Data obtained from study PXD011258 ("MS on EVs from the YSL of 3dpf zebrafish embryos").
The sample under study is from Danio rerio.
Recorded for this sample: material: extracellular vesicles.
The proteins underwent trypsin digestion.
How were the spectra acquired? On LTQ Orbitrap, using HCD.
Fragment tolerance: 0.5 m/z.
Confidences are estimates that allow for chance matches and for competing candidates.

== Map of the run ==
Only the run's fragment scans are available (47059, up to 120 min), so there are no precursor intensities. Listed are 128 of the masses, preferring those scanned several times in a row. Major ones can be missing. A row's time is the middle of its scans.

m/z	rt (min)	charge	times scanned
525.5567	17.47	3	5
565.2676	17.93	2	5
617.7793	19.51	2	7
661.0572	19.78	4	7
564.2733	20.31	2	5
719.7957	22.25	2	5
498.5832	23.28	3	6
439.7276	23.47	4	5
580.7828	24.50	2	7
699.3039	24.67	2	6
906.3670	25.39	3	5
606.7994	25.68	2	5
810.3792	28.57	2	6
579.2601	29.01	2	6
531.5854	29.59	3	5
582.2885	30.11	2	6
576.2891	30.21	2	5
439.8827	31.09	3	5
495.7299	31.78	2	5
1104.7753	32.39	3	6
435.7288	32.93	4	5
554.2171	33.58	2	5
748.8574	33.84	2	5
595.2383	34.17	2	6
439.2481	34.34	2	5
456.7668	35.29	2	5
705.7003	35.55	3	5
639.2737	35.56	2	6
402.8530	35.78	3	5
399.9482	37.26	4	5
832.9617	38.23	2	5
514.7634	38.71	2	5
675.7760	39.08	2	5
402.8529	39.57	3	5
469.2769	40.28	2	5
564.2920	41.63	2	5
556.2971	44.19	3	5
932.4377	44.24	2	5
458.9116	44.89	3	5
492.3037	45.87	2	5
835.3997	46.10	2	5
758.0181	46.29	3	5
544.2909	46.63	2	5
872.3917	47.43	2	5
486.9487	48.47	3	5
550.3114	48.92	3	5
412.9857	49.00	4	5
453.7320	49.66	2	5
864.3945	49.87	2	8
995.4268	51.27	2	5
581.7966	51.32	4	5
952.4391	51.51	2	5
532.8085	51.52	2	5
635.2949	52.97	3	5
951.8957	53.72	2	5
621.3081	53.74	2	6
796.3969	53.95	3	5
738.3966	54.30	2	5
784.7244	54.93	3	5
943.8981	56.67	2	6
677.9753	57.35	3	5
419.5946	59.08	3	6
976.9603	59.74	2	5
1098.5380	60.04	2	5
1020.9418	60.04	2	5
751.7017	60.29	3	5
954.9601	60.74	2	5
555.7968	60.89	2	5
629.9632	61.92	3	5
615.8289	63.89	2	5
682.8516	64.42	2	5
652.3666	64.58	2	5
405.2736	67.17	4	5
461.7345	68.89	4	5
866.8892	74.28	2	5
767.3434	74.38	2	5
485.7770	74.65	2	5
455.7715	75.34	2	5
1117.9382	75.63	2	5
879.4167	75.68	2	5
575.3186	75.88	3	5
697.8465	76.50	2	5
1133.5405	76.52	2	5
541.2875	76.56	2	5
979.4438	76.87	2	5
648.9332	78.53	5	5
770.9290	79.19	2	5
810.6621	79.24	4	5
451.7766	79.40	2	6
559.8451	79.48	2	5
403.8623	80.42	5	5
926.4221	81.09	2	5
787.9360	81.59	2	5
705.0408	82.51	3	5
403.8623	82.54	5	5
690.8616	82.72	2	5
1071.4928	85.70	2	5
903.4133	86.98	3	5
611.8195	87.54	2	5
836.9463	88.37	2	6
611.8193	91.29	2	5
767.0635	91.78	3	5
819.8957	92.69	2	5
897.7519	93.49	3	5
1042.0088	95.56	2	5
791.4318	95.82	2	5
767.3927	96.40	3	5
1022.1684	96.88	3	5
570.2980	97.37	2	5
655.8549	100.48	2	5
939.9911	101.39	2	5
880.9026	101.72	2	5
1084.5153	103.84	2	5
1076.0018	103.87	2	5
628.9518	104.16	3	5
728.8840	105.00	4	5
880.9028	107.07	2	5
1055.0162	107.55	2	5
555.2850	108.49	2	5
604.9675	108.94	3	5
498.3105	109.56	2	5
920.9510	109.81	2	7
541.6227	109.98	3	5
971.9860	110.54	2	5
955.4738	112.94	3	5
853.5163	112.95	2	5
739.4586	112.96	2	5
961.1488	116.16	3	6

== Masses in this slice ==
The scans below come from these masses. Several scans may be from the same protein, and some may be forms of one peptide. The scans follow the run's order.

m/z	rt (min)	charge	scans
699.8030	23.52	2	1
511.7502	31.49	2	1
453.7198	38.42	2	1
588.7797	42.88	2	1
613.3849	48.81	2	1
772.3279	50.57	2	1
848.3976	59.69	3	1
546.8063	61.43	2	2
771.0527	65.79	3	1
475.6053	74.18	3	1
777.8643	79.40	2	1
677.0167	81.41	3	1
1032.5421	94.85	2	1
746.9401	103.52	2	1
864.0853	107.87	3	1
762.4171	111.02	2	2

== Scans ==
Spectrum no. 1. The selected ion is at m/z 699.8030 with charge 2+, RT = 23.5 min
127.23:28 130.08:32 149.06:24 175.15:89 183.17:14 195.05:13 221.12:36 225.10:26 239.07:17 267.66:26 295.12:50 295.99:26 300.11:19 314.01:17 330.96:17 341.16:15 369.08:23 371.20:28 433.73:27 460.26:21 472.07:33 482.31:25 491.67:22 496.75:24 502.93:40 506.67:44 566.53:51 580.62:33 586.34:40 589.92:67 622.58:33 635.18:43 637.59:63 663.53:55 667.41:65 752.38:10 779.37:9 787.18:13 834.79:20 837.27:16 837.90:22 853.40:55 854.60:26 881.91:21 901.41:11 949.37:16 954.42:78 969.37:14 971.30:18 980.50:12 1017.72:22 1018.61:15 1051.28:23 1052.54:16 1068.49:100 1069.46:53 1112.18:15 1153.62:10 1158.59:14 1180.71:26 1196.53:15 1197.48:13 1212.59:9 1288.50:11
Suggested sequence: AMQNTTDMETTR
Assignment confidence: firm
Alternatives: none
Assignments: {"y1 or a2": 175.15, "y6": 752.38, "y7": 853.40, "y8": 954.42, "y9": 1068.49, "y9 iso1": 1069.46, "y10": 1196.53, "y10 iso1": 1197.48}

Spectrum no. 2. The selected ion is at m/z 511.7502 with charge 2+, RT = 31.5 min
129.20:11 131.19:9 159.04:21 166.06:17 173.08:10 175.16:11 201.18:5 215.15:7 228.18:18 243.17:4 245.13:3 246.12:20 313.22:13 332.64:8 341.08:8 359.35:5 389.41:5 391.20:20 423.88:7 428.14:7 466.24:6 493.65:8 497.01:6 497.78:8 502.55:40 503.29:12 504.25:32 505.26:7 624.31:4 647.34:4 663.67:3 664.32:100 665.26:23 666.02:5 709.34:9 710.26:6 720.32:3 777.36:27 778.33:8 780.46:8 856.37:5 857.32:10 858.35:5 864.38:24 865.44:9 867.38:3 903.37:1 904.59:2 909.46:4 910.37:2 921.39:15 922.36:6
Suggested sequence: TGSIC[Carbamidomethyl]ISER
Assignment confidence: firm
Alternatives: none
Assignments: {"a2": 131.19, "b2": 159.04, "y1": 175.16, "b3-H2O": 228.18, "b3": 246.12, "y5++": 332.64, "b4-H2O": 341.08, "y6++": 389.41, "y3": 391.20, "precursor-H2O++": 502.55, "y4": 504.25, "y4 iso1": 505.26, "y5-NH3": 647.34, "y5": 664.32, "y5 iso1": 665.26, "y6": 777.36, "y6 iso1": 778.33, "y7": 864.38, "y7 iso1": 865.44, "y8-H2O": 903.37, "y8": 921.39, "y8 iso1": 922.36}

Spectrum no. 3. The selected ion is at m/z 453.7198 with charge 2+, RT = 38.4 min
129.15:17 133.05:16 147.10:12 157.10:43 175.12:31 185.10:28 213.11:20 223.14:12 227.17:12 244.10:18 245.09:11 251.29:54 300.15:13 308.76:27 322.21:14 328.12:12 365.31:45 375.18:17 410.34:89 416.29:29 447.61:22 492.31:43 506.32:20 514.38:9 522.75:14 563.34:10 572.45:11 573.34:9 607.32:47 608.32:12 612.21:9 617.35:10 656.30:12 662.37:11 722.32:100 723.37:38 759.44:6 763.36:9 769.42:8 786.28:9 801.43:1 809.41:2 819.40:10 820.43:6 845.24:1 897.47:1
Suggested sequence: SPDDAVFR
Assignment confidence: firm
Alternatives: none
Assignments: {"a2": 157.10, "y1": 175.12, "b2": 185.10, "b3": 300.15, "y2": 322.21, "y7++": 410.34, "y4": 492.31, "y5": 607.32, "y5 iso1": 608.32, "y6": 722.32, "y6 iso1": 723.37, "y7-H2O": 801.43, "y7": 819.40, "y7 iso1": 820.43}

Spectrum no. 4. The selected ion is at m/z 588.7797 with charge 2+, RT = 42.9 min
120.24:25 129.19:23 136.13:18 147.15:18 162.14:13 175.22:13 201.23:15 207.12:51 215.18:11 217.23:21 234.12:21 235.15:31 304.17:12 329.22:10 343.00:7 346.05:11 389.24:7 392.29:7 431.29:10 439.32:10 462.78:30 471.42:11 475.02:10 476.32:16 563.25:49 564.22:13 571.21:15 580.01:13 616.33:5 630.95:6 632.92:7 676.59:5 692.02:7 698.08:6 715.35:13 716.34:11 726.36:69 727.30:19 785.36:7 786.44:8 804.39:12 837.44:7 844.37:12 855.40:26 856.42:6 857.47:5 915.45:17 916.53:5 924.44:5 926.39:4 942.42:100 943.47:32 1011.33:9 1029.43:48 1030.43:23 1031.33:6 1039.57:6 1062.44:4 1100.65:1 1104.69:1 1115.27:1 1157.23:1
Suggested sequence: FSSEYSSITR
Assignment confidence: firm
Alternatives: none
Assignments: {"Y immonium": 136.13, "y1": 175.22, "a2": 207.12, "b2": 235.15, "b3-H2O": 304.17, "y3": 389.24, "y8-H2O++": 462.78, "y4": 476.32, "y5": 563.25, "y5 iso1": 564.22, "precursor-H2O++": 580.01, "y6": 726.36, "y6 iso1": 727.30, "y7-H2O": 837.44, "y7": 855.40, "y7 iso1": 856.42, "y8-H2O": 924.44, "y8": 942.42, "y8 iso1": 943.47, "y9": 1029.43, "y9 iso1": 1030.43}

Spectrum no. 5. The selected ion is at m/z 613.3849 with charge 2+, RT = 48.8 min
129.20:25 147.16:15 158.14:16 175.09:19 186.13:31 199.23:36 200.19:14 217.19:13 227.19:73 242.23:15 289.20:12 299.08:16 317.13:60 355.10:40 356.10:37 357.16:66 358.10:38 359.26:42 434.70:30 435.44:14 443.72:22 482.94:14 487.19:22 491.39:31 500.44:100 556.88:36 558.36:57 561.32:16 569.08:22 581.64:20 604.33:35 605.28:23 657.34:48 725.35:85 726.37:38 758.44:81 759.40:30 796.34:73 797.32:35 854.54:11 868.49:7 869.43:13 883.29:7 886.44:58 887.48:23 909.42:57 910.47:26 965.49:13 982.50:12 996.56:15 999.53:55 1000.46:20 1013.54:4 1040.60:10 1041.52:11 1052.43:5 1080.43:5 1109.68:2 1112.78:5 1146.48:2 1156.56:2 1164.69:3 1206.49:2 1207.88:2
Suggested sequence: ILLQTVAKPSR
Assignment confidence: firm
Alternatives: none
Assignments: {"y1-NH3": 158.14, "y1": 175.09, "a2": 199.23, "b2": 227.19, "y3": 359.26, "y8-H2O++ or b8++": 434.70, "y8++": 443.72, "b9++": 482.94, "y4": 487.19, "y9++": 500.44, "y10++": 556.88, "y5": 558.36, "precursor-H2O++": 604.33, "y6": 657.34, "y7": 758.44, "y7 iso1": 759.40, "y8-H2O": 868.49, "y8-NH3": 869.43, "y8": 886.44, "y8 iso1": 887.48, "y9-NH3": 982.50, "y9": 999.53, "y9 iso1": 1000.46, "y10": 1112.78}

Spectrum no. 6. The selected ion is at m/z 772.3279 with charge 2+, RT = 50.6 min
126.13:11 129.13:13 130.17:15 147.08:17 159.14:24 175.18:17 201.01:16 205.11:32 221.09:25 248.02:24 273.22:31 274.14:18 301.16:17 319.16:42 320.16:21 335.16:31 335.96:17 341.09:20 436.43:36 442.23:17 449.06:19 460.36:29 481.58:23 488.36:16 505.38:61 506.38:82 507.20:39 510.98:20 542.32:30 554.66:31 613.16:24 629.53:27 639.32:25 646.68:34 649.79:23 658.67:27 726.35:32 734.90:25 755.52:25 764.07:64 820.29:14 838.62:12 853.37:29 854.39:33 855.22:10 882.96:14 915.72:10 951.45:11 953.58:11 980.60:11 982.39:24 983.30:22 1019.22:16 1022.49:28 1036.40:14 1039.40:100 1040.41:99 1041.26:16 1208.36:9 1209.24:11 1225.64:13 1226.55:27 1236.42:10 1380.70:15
Suggested sequence: FGNWGEC[Carbamidomethyl]DAATSTK
Assignment confidence: firm
Alternatives: none
Assignments: {"y1-H2O": 129.13, "y1-NH3": 130.17, "y1": 147.08, "W immonium": 159.14, "b2": 205.11, "y2": 248.02, "b3-H2O": 301.16, "b3": 319.16, "y3": 335.16, "y4": 436.43, "b4": 505.38, "y8": 853.37, "y9": 982.39, "y10": 1039.40, "y11": 1225.64}

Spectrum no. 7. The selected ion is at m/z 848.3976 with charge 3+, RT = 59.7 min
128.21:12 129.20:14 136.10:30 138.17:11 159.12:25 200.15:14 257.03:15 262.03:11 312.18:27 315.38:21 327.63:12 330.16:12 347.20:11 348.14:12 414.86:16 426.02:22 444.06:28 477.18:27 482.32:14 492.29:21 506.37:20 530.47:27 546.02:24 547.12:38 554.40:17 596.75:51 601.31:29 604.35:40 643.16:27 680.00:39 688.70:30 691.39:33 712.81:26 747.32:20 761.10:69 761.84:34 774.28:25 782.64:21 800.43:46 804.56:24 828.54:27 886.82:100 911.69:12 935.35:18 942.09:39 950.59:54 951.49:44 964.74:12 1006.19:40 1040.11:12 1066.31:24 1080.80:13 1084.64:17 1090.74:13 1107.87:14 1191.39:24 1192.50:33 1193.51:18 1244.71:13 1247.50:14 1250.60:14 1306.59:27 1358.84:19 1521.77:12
Suggested sequence: VTEWQQSYYGTDSGIHSGATTVR
Assignment confidence: good
Alternatives: none
Assignments: {"Y immonium": 136.10, "W immonium": 159.12, "b3-H2O": 312.18, "b3": 330.16, "y8++": 414.86, "y5": 547.12, "y6": 604.35, "y14++": 680.00, "y7": 691.39, "y15++": 761.10, "y8": 828.54, "y17++": 886.82, "y18++": 950.59, "y20++": 1107.87, "y14": 1358.84, "y15": 1521.77}

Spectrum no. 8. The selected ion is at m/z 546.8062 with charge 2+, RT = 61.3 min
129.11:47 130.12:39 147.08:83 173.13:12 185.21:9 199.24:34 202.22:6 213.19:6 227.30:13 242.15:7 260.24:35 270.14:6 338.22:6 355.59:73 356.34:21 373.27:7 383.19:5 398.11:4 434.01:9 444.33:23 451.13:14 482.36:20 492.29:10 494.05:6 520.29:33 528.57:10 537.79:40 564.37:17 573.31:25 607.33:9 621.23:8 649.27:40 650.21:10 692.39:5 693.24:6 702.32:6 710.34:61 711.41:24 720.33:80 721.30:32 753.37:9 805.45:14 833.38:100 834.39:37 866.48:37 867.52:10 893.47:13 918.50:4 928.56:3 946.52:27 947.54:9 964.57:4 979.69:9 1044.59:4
Suggested sequence: [Carbamidomethyl]-DIPEHALLK
Assignment confidence: fair
Alternatives: D[Carbamidomethyl]IPEHALLK, speculative
Same sequence; the site is what is uncertain.
Assignments under the best match: {"y1-H2O": 129.11, "y1": 147.08, "b1": 173.13, "y2-H2O": 242.15, "y2": 260.24, "y6++": 355.59, "y3": 373.27, "b3": 383.19, "y4": 444.33, "precursor-H2O++": 537.79, "y5-NH3": 564.37, "a5": 621.23, "b5": 649.27, "b5 iso1": 650.21, "b6-H2O": 702.32, "y6": 710.34, "y6 iso1": 711.41, "b6": 720.33, "b6 iso1": 721.30, "a7": 805.45, "b7": 833.38, "b7 iso1": 834.39, "a8": 918.50, "b8-H2O": 928.56, "b8": 946.52, "b8 iso1": 947.54}

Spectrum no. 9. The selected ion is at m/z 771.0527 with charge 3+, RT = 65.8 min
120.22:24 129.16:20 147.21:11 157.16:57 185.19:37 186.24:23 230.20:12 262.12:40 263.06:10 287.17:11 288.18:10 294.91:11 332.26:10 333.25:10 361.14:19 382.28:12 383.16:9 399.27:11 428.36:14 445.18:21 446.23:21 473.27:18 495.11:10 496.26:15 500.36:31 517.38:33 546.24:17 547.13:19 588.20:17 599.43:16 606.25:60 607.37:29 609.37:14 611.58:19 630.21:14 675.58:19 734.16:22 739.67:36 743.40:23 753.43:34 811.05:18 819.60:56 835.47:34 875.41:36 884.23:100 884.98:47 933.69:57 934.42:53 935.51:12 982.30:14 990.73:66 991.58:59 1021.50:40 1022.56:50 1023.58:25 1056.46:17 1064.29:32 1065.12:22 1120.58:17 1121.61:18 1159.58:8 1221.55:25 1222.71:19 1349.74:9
Suggested sequence: ALFNVEC[Carbamidomethyl]QQTVSVTKPC[Carbamidomethyl]TTK
Assignment confidence: firm
Alternatives: none
Assignments: {"F immonium": 120.22, "y1-H2O": 129.16, "y1": 147.21, "a2": 157.16, "b2": 185.19, "y2-H2O": 230.20, "b3": 332.26, "b4": 446.23, "y5-H2O": 588.20, "y5": 606.25, "y5 iso1": 607.37, "y11++": 611.58, "y12++": 675.58, "y6": 734.16, "y13++": 739.67, "y14++": 819.60, "y7": 835.47, "y15++": 884.23, "y16++": 933.69, "y8": 934.42, "y8 iso1": 935.51, "y17++": 990.73, "y9": 1021.50, "y18++": 1064.29, "y10 or y19++": 1120.58, "y11": 1221.55, "y11 iso1": 1222.71, "y12": 1349.74}

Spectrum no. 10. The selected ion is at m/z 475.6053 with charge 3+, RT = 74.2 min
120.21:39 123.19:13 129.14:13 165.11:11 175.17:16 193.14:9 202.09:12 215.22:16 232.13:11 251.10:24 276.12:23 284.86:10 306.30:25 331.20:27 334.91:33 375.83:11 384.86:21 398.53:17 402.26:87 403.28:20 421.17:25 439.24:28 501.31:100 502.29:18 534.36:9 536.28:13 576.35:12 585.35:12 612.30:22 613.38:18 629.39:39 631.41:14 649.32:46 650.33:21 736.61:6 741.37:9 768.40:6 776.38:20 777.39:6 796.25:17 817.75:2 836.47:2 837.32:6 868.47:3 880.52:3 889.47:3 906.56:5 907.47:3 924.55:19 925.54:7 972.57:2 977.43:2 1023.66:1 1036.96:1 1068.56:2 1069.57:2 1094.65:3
Suggested sequence: LHSTPLFQVAVGR
Assignment confidence: firm
Alternatives: none
Assignments: {"F immonium": 120.21, "y1": 175.17, "y2": 232.13, "b2": 251.10, "y3": 331.20, "y4": 402.26, "y4 iso1": 403.28, "b4-H2O": 421.17, "b4": 439.24, "y5": 501.31, "y5 iso1": 502.29, "b5": 536.28, "y6-NH3": 612.30, "y6": 629.39, "b6": 649.32, "b6 iso1": 650.33, "a7": 768.40, "y7": 776.38, "y7 iso1": 777.39, "y8": 889.47, "b8-H2O": 906.56, "b8": 924.55, "b8 iso1": 925.54, "b9": 1023.66, "b10": 1094.65}

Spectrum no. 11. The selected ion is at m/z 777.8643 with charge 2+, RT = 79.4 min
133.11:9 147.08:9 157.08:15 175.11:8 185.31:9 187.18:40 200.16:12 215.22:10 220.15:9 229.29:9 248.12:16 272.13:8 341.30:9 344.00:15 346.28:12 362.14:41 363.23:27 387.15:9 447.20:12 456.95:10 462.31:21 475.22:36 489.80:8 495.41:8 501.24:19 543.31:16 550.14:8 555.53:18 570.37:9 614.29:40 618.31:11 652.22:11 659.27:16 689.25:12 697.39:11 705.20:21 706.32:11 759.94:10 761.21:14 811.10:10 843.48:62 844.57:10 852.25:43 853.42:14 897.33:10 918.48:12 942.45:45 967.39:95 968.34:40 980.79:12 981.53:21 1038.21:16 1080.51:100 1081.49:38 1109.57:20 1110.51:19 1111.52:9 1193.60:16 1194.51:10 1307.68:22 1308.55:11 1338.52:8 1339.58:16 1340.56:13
Suggested sequence: C[Carbamidomethyl]SNLLDFNEVSTR
Assignment confidence: firm
Alternatives: none
Assignments: {"a1": 133.11, "y1-H2O": 157.08, "y1": 175.11, "a2": 220.15, "b2": 248.12, "y3-NH3": 346.28, "b3": 362.14, "y3": 363.23, "a4": 447.20, "y4": 462.31, "b4": 475.22, "b5-H2O": 570.37, "y7": 852.25, "y7 iso1": 853.42, "y8": 967.39, "y8 iso1": 968.34, "y9": 1080.51, "y9 iso1": 1081.49, "y10": 1193.60, "y10 iso1": 1194.51, "y11": 1307.68, "y11 iso1": 1308.55}

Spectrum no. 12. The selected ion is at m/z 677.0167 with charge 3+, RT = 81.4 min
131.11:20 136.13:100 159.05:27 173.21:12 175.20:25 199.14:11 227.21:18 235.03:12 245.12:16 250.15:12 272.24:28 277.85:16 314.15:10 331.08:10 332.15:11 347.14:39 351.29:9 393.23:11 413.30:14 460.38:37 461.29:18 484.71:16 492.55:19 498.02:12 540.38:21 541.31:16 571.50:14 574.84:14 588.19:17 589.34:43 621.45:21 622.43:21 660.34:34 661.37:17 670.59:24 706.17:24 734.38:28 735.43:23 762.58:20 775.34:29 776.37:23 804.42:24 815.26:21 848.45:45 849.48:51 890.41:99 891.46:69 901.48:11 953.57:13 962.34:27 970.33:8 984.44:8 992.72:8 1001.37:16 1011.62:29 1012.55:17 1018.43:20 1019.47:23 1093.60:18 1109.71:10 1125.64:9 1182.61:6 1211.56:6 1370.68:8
Suggested sequence: unidentified

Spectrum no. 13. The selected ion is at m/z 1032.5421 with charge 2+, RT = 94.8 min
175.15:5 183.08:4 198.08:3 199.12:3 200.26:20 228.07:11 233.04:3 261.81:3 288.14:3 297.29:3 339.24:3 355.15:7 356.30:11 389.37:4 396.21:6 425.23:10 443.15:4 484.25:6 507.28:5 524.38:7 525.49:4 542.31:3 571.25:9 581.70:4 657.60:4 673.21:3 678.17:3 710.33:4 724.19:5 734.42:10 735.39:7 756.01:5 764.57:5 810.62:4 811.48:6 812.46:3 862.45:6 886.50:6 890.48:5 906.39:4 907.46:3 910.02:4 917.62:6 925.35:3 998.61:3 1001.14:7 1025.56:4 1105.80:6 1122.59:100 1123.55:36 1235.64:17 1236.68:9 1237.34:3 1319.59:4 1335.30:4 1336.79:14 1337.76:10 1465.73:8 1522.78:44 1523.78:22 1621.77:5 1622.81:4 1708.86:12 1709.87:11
Suggested sequence: NIQSVGETLPYQYSPVLR
Assignment confidence: firm
Alternatives: none
Assignments: {"y1": 175.15, "a2": 200.26, "b2": 228.07, "y2": 288.14, "b3-NH3": 339.24, "b3": 356.30, "b4-H2O": 425.23, "b4": 443.15, "y4": 484.25, "b5-H2O": 524.38, "b5": 542.31, "y5 or a6": 571.25, "b7-H2O": 710.33, "y6": 734.42, "y7": 862.45, "b9-NH3": 925.35, "y8": 1025.56, "y9": 1122.59, "y9 iso1": 1123.55, "y10": 1235.64, "y10 iso1": 1236.68, "y11-NH3": 1319.59, "y11": 1336.79, "y11 iso1": 1337.76, "y12": 1465.73, "y13": 1522.78, "y13 iso1": 1523.78, "y14": 1621.77, "y14 iso1": 1622.81, "y15": 1708.86, "y15 iso1": 1709.87}

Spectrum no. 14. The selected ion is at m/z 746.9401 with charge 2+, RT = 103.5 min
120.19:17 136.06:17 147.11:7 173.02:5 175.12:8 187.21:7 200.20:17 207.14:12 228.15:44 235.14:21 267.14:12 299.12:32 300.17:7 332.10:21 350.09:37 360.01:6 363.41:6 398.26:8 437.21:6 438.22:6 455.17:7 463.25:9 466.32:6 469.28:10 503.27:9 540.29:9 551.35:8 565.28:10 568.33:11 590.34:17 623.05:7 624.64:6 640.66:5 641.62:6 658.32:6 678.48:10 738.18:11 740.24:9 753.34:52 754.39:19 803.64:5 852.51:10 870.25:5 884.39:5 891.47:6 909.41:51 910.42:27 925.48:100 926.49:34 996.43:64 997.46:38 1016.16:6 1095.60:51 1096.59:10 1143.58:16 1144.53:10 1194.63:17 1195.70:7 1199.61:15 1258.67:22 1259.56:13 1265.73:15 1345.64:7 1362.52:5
Suggested sequence: NLAVGLPPIEQLTK
Assignment confidence: good
Alternatives: none
Assignments: {"y1": 147.11, "a2": 200.20, "b2": 228.15, "b3": 299.12, "b4": 398.26, "b5-H2O": 437.21, "b5": 455.17, "y8++": 463.25, "a6": 540.29, "b6-NH3": 551.35, "b6": 568.33, "precursor-H2O++": 738.18, "y8": 925.48, "y8 iso1": 926.49, "y10": 1095.60, "y10 iso1": 1096.59, "y11": 1194.63, "y11 iso1": 1195.70, "y12": 1265.73}

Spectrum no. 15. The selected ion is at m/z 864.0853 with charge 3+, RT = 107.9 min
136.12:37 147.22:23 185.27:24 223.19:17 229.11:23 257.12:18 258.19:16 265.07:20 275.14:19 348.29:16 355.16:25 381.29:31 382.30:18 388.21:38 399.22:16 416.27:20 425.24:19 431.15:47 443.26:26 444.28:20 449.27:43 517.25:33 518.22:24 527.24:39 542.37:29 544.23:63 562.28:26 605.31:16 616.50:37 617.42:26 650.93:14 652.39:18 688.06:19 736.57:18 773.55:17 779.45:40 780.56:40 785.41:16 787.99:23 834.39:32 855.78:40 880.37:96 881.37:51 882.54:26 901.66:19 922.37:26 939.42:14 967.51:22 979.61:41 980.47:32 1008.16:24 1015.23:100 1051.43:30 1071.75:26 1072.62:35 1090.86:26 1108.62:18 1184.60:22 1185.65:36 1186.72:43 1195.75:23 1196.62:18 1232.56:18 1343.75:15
Suggested sequence: ALYTLPEQGDC[Carbamidomethyl]FSEVTYVELQK
Assignment confidence: firm
Alternatives: none
Assignments: {"Y immonium": 136.12, "y1": 147.22, "b2": 185.27, "y2-H2O": 257.12, "y2": 275.14, "b3": 348.29, "y3": 388.21, "b4": 449.27, "y4": 517.25, "b5": 562.28, "y5": 616.50, "y6": 779.45, "b15++": 855.78, "y7": 880.37, "y7 iso1": 881.37, "y8": 979.61, "y8 iso1": 980.47, "y17++": 1015.23, "y18++": 1071.75, "y9": 1108.62, "y10": 1195.75, "y10 iso1": 1196.62}

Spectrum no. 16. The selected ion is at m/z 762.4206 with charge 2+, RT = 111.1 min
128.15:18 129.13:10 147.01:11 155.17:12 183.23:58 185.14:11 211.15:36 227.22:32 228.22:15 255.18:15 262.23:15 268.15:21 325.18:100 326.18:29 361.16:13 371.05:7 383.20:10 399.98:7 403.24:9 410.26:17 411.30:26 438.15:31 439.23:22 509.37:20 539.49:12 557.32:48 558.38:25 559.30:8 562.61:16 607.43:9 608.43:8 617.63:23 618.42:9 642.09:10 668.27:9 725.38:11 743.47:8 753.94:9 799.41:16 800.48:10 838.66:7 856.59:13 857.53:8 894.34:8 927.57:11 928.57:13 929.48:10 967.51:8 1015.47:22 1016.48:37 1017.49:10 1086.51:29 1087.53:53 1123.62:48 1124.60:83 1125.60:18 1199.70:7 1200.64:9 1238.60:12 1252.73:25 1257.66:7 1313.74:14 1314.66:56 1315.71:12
Suggested sequence: [Delta:H(2)C(2)]-IAGGLASELEPVVDK
Assignment confidence: good
Alternatives: none
Assignments: {"y1": 147.01, "a2": 183.23, "b2": 211.15, "y2": 262.23, "b3": 268.15, "b4": 325.18, "y3": 361.16, "y7++": 399.98, "a5": 410.26, "b5": 438.15, "b6": 509.37, "y5": 557.32, "y6-H2O": 668.27, "b8": 725.38, "y7": 799.41, "y7 iso1": 800.48, "b9": 838.66, "y8": 928.57, "b10": 967.51, "y9": 1015.47, "y10": 1086.51, "y11": 1199.70, "y13": 1313.74}

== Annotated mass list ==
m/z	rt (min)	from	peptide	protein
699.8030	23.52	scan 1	AMQNTTDMETTR	jupa
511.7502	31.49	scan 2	TGSIC[Carbamidomethyl]ISER	frem2a
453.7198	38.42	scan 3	SPDDAVFR	cpda
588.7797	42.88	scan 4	FSSEYSSITR	cpda
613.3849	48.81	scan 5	ILLQTVAKPSR	wu:fa11g10
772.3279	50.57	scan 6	FGNWGEC[Carbamidomethyl]DAATSTK	mdka
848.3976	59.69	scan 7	VTEWQQSYYGTDSGIHSGATTVR	jupa
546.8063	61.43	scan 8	[Carbamidomethyl]-DIPEHALLK (site uncertain)	hnrnpub
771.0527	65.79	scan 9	ALFNVEC[Carbamidomethyl]QQTVSVTKPC[Carbamidomethyl]TTK	mdka
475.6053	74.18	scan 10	LHSTPLFQVAVGR	frem2a
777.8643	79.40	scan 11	C[Carbamidomethyl]SNLLDFNEVSTR	frem2a
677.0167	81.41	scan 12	not assigned	-
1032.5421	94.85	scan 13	NIQSVGETLPYQYSPVLR	frem2a
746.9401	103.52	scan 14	NLAVGLPPIEQLTK	ggcx
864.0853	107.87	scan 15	ALYTLPEQGDC[Carbamidomethyl]FSEVTYVELQK	hnrnpub
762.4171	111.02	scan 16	[Delta:H(2)C(2)]-IAGGLASELEPVVDK	apoa2

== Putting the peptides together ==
- Scans 1 and 7: 2 peptides of Junction plakoglobin a (jupa, Q9PVF7). These scans cover residues 14-36 and 181-192 of its 729 residues.
- Scans 2, 10, 11 and 13: 4 peptides of FRAS1-related extracellular matrix protein 2a isoform X1 (frem2a, A0ACD6B5C5). These scans cover residues 2361-2369, 2524-2536, 2546-2563 and 2947-2959 of its 3119 residues.
- Scans 3 and 4: 2 peptides of Carboxypeptidase D isoform X1 (cpda, A0ACD6B5H7). These scans cover residues 487-496 and 665-672 of its 1350 residues.
- Scans 6 and 9: 2 peptides of Midkine (mdka, Q9W767). These scans cover residues 90-103 and 112-131 of its 146 residues.
- Scans 8 and 15: 2 peptides of Heterogeneous nuclear ribonucleoprotein U (hnrnpub, Q5RHQ7). These scans cover residues 544-552 and 555-576 of its 796 residues.